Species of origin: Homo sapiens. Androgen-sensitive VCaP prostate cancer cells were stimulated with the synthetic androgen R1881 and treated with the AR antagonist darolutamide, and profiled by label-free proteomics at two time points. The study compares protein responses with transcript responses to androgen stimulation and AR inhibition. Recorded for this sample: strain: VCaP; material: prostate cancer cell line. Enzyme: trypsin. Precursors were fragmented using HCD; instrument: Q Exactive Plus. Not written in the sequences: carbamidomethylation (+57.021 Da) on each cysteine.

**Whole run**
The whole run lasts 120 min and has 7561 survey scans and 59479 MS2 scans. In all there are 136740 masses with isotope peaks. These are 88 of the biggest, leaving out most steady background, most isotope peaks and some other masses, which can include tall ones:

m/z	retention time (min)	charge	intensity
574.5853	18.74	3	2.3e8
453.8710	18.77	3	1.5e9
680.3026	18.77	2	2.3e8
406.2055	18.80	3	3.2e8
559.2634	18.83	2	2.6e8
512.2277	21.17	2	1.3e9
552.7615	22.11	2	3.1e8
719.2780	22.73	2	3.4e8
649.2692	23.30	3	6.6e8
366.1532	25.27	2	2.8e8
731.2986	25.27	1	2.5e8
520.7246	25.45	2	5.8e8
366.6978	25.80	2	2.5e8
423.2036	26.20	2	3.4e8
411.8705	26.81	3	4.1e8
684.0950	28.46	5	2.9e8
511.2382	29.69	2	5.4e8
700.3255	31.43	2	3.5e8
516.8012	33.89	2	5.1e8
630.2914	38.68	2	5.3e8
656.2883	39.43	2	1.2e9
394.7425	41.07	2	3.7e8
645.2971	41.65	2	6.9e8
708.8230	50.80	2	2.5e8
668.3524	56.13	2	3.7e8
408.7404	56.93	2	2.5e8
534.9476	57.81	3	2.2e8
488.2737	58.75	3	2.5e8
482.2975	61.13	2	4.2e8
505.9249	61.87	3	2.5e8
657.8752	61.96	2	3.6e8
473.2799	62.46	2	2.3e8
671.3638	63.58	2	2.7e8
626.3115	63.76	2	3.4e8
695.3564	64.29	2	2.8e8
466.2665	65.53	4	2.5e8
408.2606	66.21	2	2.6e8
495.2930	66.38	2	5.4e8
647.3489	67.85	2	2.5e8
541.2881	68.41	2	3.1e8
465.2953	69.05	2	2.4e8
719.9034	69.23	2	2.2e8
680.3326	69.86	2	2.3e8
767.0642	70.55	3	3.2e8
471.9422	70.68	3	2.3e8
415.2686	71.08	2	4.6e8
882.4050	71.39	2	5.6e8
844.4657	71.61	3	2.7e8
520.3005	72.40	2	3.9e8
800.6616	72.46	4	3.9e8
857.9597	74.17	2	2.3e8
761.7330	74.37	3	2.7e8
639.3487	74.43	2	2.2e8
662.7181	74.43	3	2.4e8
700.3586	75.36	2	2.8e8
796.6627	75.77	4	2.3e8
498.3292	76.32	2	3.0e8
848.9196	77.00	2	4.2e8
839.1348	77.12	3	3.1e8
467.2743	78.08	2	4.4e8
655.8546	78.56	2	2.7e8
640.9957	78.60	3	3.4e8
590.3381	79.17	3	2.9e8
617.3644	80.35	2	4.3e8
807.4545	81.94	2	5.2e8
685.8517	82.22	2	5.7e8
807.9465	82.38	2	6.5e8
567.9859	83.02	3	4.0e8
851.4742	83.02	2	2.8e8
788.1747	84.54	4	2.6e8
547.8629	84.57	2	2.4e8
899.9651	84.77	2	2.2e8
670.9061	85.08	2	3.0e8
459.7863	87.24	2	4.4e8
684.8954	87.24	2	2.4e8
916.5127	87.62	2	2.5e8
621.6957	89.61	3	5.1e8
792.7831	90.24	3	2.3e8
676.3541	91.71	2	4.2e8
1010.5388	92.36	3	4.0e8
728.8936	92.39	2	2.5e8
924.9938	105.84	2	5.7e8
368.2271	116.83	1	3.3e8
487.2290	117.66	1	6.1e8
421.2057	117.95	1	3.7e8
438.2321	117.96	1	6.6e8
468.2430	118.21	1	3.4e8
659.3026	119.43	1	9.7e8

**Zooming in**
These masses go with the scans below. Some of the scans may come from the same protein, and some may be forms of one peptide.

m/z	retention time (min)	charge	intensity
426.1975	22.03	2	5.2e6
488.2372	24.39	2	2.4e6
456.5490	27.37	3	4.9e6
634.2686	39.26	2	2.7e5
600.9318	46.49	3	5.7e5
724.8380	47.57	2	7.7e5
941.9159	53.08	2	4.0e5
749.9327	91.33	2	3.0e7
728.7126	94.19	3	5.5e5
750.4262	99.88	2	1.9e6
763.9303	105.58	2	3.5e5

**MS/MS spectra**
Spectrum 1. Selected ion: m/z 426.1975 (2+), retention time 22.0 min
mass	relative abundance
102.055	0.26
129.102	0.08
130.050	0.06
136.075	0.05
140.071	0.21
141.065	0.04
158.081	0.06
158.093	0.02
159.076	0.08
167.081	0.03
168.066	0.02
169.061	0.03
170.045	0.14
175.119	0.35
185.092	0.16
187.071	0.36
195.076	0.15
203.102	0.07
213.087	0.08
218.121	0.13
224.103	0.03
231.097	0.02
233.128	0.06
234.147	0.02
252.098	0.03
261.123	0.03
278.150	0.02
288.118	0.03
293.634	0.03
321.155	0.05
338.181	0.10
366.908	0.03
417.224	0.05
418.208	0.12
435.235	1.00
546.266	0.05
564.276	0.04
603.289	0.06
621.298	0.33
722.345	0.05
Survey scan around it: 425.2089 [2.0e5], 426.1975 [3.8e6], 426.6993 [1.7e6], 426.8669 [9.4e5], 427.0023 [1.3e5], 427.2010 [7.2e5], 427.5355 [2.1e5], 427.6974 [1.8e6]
Rank 1: ETGEPYR (0.99)
Source protein: Eukaryotic translation initiation factor 4 gamma 1 (EIF4G1, Q04637)
Marked peaks:
| m/z | ion |
|---|---|
| 102.055 | a1 |
| 136.075 | Y immonium |
| 141.065 | internal TG-H2O |
| 158.093 | y1-NH3 |
| 159.076 | internal TG |
| 169.061 | internal GE-H2O |
| 175.119 | y1 |
| 187.071 | internal GE |
| 203.102 | a2 |
| 213.087 | b2-H2O |
| 231.097 | b2 |
| 233.128 | internal PY-CO |
| 261.123 | internal PY |
| 288.118 | b3 |
| 321.155 | y2-NH3 |
| 338.181 | y2 |
| 417.224 | y3-H2O |
| 418.208 | y3-NH3 |
| 435.235 | y3 |
| 546.266 | y4-H2O |
| 564.276 | y4 |
| 603.289 | y5-H2O |
| 621.298 | y5 |
| 722.345 | y6 |

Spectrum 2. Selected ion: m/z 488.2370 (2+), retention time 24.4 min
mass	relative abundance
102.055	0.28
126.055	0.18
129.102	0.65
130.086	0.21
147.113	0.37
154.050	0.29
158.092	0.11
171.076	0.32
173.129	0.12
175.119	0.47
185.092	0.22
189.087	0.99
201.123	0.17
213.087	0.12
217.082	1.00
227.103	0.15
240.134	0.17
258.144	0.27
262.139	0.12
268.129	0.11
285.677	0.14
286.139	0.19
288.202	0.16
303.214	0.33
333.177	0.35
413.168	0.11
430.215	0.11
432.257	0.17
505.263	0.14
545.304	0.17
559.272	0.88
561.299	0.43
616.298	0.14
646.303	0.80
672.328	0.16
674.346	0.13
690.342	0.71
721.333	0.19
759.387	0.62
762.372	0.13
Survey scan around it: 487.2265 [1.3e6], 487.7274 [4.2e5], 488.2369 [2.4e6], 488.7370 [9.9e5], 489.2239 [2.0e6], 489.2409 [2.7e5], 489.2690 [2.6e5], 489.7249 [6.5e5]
Rank 1: SEISPEGEK (0.99)
Source protein: Serine/threonine-protein kinase Nek1 (NEK1, Q96PY6)
Marked peaks:
| m/z | ion |
|---|---|
| 102.055 | E immonium |
| 129.102 | y1-H2O |
| 130.086 | y1-NH3 |
| 147.113 | y1 |
| 173.129 | internal IS-CO |
| 185.092 | internal SP |
| 189.087 | a2 |
| 201.123 | internal IS |
| 217.082 | b2 |
| 227.103 | internal PE |
| 258.144 | y2-H2O |
| 333.177 | y3 |
| 413.168 | internal PEGE |
| 559.272 | y5 |
| 646.303 | y6 |
| 759.387 | y7 |

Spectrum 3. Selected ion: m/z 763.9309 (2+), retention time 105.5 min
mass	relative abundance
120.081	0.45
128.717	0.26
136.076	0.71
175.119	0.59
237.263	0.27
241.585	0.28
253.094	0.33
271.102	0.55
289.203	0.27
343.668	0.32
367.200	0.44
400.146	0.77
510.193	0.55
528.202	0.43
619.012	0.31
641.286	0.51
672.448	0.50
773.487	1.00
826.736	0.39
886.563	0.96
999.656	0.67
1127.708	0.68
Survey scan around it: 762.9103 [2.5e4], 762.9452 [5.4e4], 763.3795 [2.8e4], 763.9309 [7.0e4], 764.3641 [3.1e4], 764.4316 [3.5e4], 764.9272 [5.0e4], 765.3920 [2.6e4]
Rank 1: [+27.9949]-NQEQLLTLASILR (0.90)
Source protein: Heme-binding protein 2 (HEBP2, Q9Y5Z4)
Marked peaks:
| m/z | ion |
|---|---|
| 175.119 | y1 |
| 253.094 | b2-H2O |
| 271.102 | b2 |
| 400.146 | b3 |
| 510.193 | b4-H2O |
| 528.202 | b4 |
| 641.286 | b5 |
| 672.448 | y6 |
| 773.487 | y7 |
| 886.563 | y8 |
| 999.656 | y9 |
| 1127.708 | y10 |

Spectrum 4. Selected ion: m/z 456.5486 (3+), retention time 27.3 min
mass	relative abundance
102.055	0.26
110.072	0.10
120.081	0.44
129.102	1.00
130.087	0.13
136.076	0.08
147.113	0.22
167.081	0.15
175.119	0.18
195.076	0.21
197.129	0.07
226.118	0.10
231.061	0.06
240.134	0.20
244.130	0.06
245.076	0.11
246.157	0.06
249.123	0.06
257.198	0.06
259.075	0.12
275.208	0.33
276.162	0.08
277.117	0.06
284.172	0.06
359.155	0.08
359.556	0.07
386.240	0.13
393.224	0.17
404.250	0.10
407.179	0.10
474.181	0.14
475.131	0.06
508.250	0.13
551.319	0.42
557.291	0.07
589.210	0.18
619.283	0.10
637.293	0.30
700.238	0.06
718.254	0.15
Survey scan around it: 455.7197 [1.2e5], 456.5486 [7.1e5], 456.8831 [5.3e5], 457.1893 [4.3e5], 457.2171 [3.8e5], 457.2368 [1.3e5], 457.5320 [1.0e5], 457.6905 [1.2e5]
Rank 1: DKDDDEVFEKK (0.99)
Source protein: Eukaryotic translation initiation factor 4 gamma 1 (EIF4G1, Q04637)
Marked peaks:
| m/z | ion |
|---|---|
| 102.055 | E immonium |
| 120.081 | F immonium |
| 129.102 | y1-H2O |
| 130.087 | y1-NH3 |
| 147.113 | y1 |
| 226.118 | b2-H2O |
| 231.061 | internal DD |
| 244.130 | b2 |
| 245.076 | internal DE |
| 249.123 | internal FE-CO |
| 257.198 | y2-H2O |
| 275.208 | y2 |
| 276.162 | y4^2 |
| 277.117 | internal FE |
| 359.155 | b3 |
| 386.240 | y3-H2O |
| 404.250 | y3 |
| 474.181 | b4 |
| 475.131 | internal DDDE |
| 551.319 | y4 |
| 589.210 | b5 |
| 700.238 | b6-H2O |
| 718.254 | b6 |

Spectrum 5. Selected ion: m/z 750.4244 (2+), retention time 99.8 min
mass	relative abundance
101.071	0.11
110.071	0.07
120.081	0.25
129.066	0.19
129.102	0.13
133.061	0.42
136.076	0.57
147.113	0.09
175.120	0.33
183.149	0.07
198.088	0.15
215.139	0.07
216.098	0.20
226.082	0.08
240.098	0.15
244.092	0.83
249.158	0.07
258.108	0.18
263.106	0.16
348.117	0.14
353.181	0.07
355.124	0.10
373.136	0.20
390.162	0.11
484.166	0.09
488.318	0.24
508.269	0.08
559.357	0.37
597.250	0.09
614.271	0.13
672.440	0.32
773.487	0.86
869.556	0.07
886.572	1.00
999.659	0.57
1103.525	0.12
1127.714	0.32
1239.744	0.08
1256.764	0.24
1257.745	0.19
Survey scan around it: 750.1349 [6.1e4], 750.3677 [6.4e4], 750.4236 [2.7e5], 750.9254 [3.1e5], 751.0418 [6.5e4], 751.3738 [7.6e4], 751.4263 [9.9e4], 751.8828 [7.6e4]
Compared with scan 3, this peptide measures about 27.01 Da lighter. Recurring here: scan 3's y1, y6, y7, y8, y9 and y10. Moved by the same mass: scan 3's b2 to 244.092, b3 to 373.136, b5 to 614.271.
Rank 1: N[+0.9840]QEQLLTLASILR (0.70); or NQ[+0.9840]EQLLTLASILR (0.30)
Source protein: Heme-binding protein 2 (HEBP2, Q9Y5Z4)
Marked peaks for the first candidate:
| m/z | ion |
|---|---|
| 101.071 | Q immonium |
| 175.120 | y1 |
| 215.139 | internal LT |
| 216.098 | a2 |
| 226.082 | b2-H2O |
| 240.098 | internal QE-H2O |
| 244.092 | b2 |
| 258.108 | internal QE |
| 355.124 | b3-H2O |
| 373.136 | b3 |
| 484.166 | b4-NH3 |
| 488.318 | y4 |
| 559.357 | y5 |
| 597.250 | b5-NH3 |
| 614.271 | b5 |
| 672.440 | y6 |
| 773.487 | y7 |
| 869.556 | y8-NH3 |
| 886.572 | y8 |
| 999.659 | y9 |
| 1127.714 | y10 |
| 1239.744 | y11-NH3 |
| 1256.764 | y11 |

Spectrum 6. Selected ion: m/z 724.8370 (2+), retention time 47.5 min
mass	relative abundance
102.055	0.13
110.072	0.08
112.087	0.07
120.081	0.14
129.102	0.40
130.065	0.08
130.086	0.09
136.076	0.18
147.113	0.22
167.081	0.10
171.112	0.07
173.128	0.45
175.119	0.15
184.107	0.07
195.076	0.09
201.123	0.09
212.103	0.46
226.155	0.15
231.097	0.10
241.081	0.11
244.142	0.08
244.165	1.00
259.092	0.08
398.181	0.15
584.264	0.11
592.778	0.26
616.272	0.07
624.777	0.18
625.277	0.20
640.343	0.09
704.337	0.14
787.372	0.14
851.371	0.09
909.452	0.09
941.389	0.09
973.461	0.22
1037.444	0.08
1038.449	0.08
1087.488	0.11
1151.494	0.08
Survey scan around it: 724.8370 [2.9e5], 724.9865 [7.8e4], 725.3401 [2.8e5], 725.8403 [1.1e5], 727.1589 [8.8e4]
Rank 1: SLPNWM[+15.9949]NM[+15.9949]AQPK (0.99)
Source protein: Exocyst complex component 4 (EXOC4, Q96A65)
Marked peaks:
| m/z | ion |
|---|---|
| 129.102 | y1-H2O |
| 130.086 | y1-NH3 |
| 147.113 | y1 |
| 173.128 | a2 |
| 201.123 | b2 |
| 226.155 | y2-H2O |
| 244.165 | y2 |
| 398.181 | internal PNW |
| 592.778 | y10-CH4SO^2 |
| 624.777 | y10^2 |
| 625.277 | y10^2 13C |
| 640.343 | y6-CH4SO |
| 704.337 | y6 |
| 787.372 | y7-CH4SO |
| 851.371 | y7 |
| 1037.444 | y8 |
| 1038.449 | y8 13C |
| 1151.494 | y9 |

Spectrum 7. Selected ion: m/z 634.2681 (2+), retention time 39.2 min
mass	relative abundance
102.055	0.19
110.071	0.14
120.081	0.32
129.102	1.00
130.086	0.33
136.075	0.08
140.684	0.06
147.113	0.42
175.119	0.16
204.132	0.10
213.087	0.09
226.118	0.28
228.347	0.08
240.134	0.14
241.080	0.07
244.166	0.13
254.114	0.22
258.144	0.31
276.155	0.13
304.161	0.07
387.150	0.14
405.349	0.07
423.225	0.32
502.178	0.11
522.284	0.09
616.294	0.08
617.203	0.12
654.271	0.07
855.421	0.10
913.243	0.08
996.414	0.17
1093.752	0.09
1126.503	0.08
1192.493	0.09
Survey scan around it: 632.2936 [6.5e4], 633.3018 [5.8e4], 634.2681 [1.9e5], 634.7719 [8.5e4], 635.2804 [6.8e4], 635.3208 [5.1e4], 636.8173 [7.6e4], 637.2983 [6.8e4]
Rank 1: [+27.9949]-DKDDDEVFEK (0.90)
Source protein: Eukaryotic translation initiation factor 4 gamma 1 (EIF4G1, Q04637)
Marked peaks:
| m/z | ion |
|---|---|
| 102.055 | E immonium |
| 120.081 | F immonium |
| 129.102 | y1-H2O |
| 130.086 | y1-NH3 |
| 147.113 | y1 |
| 254.114 | b2-H2O |
| 258.144 | y2-H2O |
| 276.155 | y2 |
| 387.150 | b3 |
| 423.225 | y3 |
| 502.178 | b4 |
| 617.203 | b5 |
| 996.414 | y8 |

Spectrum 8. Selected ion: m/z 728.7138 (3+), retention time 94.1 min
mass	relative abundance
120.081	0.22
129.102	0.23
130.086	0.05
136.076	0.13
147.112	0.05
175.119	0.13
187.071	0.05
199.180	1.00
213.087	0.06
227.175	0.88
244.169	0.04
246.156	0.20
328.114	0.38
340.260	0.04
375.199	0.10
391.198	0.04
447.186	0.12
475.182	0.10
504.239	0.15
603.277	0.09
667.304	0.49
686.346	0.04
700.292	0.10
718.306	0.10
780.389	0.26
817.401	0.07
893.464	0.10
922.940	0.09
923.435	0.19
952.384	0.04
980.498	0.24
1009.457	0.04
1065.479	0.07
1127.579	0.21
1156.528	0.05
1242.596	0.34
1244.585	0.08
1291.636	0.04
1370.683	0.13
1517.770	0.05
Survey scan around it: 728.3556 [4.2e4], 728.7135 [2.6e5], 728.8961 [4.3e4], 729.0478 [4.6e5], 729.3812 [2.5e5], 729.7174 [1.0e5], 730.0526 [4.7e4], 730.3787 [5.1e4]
Rank 1: LLLPDDFKDFSLLYEEAR (0.99)
Source protein: BTB/POZ domain-containing protein KCTD15 (KCTD15, Q96SI1)
Marked peaks:
| m/z | ion |
|---|---|
| 120.081 | F immonium |
| 136.076 | Y immonium |
| 175.119 | y1 |
| 199.180 | a2 |
| 213.087 | internal PD |
| 227.175 | b2 |
| 246.156 | y2 |
| 328.114 | internal PDD |
| 340.260 | b3 |
| 375.199 | y3 |
| 391.198 | internal DFK |
| 475.182 | internal PDDF |
| 504.239 | y4 |
| 603.277 | internal PDDFK |
| 667.304 | y5 |
| 718.306 | internal PDDFKD |
| 780.389 | y6 |
| 893.464 | y7 |
| 922.940 | y15^2 |
| 923.435 | y15^2 13C |
| 980.498 | y8 |
| 1127.579 | y9 |
| 1242.596 | y10 |
| 1291.636 | b11 |
| 1370.683 | y11 |
| 1517.770 | y12 |

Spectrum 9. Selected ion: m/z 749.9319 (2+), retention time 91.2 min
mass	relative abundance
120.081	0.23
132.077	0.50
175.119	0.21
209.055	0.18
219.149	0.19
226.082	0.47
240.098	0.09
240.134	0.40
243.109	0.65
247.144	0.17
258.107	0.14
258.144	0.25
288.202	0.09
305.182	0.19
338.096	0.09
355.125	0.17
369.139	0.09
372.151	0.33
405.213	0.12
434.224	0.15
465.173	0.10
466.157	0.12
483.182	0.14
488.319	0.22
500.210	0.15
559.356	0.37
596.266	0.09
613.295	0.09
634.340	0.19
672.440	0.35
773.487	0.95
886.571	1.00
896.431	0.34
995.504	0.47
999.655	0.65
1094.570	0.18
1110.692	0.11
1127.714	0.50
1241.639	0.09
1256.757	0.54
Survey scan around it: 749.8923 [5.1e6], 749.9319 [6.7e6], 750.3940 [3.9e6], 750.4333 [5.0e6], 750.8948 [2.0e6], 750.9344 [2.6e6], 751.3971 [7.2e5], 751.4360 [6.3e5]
Compared with scan 3, this peptide measures about 28.00 Da lighter. Recurring here: that scan's y1, y6, y7, y8, y9 and y10. Shifted by that mass: scan 3's b2 to 243.109, b3 to 372.151, b4 to 500.210, b5 to 613.295.
Rank 1: NQEQLLTLASILR (0.99)
Source protein: Heme-binding protein 2 (HEBP2, Q9Y5Z4)
Marked peaks:
| m/z | ion |
|---|---|
| 175.119 | y1 |
| 226.082 | b2-NH3 |
| 240.098 | internal QE-H2O |
| 243.109 | b2 |
| 258.107 | internal QE |
| 288.202 | y2 |
| 355.125 | b3-NH3 |
| 372.151 | b3 |
| 483.182 | b4-NH3 |
| 488.319 | y4 |
| 500.210 | b4 |
| 559.356 | y5 |
| 596.266 | b5-NH3 |
| 613.295 | b5 |
| 672.440 | y6 |
| 773.487 | y7 |
| 886.571 | y8 |
| 999.655 | y9 |
| 1110.692 | y10-NH3 |
| 1127.714 | y10 |
| 1256.757 | y11 |
Apparently also in the isolation window: GSIFVVFDSIESAK [z=2] - b3 258.144, y3 305.182, b4 405.213, y4 434.224, y6 634.340, y8 896.431, y9 995.504, y10 1094.570, y11 1241.639

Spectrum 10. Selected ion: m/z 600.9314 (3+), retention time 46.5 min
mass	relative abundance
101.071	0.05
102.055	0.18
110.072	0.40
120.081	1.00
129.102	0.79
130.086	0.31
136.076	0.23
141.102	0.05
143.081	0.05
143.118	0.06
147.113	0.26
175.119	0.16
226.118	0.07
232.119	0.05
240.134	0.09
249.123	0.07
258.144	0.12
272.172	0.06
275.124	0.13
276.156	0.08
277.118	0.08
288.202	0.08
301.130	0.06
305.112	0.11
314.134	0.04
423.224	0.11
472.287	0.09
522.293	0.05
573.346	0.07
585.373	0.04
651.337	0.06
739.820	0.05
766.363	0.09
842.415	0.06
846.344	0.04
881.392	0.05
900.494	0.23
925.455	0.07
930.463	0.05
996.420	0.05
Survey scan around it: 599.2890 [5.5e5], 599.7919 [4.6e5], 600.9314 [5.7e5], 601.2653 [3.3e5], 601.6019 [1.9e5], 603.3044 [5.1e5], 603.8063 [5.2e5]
Relative to scan 7, the neutral mass is about 533.25 Da heavier. The peaks in common include scan 7's y1, y2, y3 and y8.
Rank 1: [+27.9949]-EFEKDKDDDEVFEK (0.80); or other (0.20)
Source protein: Eukaryotic translation initiation factor 4 gamma 1 (EIF4G1, Q04637), if the peptide is right
Marked peaks:
| m/z | ion |
|---|---|
| 102.055 | E immonium |
| 120.081 | F immonium |
| 129.102 | y1-H2O |
| 130.086 | y1-NH3 |
| 147.113 | y1 |
| 258.144 | y2-H2O |
| 276.156 | y2 |
| 277.118 | a2 |
| 305.112 | b2 |
| 423.224 | y3 |
| 522.293 | y4 |
| 651.337 | y5 |
| 766.363 | y6 |
| 881.392 | y7 |
| 996.420 | y8 |

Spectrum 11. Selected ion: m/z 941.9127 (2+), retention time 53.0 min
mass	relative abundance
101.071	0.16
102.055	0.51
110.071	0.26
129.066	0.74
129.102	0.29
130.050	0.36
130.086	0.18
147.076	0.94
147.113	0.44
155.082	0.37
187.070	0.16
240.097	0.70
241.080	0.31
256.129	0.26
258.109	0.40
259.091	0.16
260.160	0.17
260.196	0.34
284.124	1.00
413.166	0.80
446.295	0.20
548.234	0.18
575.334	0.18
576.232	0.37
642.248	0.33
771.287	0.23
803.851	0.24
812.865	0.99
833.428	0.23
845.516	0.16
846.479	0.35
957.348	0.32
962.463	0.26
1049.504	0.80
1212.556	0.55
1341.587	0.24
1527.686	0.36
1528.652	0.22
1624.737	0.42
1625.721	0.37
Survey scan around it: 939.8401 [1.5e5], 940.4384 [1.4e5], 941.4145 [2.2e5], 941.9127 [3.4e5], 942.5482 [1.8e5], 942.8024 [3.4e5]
Rank 1: EQPGEEYSEEEESVLK at M+1 (0.90)
Source protein: Serine/threonine-protein kinase Nek1 (NEK1, Q96PY6)
Marked peaks:
| m/z | ion |
|---|---|
| 101.071 | Q immonium |
| 102.055 | a1 |
| 129.102 | y1-H2O |
| 130.086 | y1-NH3 |
| 147.113 | y1 |
| 155.082 | internal PG |
| 187.070 | internal GE |
| 240.097 | b2-H2O |
| 241.080 | b2-NH3 |
| 258.109 | b2 |
| 259.091 | internal EE |
| 260.196 | y2 |
| 284.124 | internal PGE |
| 413.166 | internal PGEE |
| 446.295 | y4 |
| 575.334 | y5 |
| 576.232 | internal PGEEY |
| 803.851 | y14-H2O^2 |
| 812.865 | y14^2 |
| 833.428 | y7 |
| 962.463 | y8 |
| 1049.504 | y9 |
| 1212.556 | y10 |
| 1341.587 | y11 |
| 1527.686 | y13 |
| 1624.737 | y14 |

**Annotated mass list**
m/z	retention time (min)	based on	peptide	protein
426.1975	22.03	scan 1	ETGEPYR	EIF4G1
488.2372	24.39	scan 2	SEISPEGEK	NEK1
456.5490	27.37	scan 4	DKDDDEVFEKK	EIF4G1
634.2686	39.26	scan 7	[+27.9949]-DKDDDEVFEK	EIF4G1
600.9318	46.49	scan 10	[+27.9949]-EFEKDKDDDEVFEK (uncertain)	EIF4G1, if the peptide is right
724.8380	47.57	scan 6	SLPNWM[+15.9949]NM[+15.9949]AQPK	EXOC4
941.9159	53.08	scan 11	EQPGEEYSEEEESVLK at M+1	NEK1
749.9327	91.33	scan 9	NQEQLLTLASILR	HEBP2
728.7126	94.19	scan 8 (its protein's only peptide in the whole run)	LLLPDDFKDFSLLYEEAR	KCTD15 (rests on one peptide)
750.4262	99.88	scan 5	N[+0.9840]QEQLLTLASILR (site uncertain)	HEBP2
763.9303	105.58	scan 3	[+27.9949]-NQEQLLTLASILR	HEBP2

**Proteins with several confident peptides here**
- Scans 1, 4 and 7: 3 peptides of Eukaryotic translation initiation factor 4 gamma 1 (EIF4G1, Q04637). These scans cover residues 306-312 and 854-864 of its 1599 residues. Scan 10 may belong here too.
- Scans 2 and 11: 2 peptides of Serine/threonine-protein kinase Nek1 (NEK1, Q96PY6). These scans cover residues 834-842 and 1119-1134 of its 1258 residues.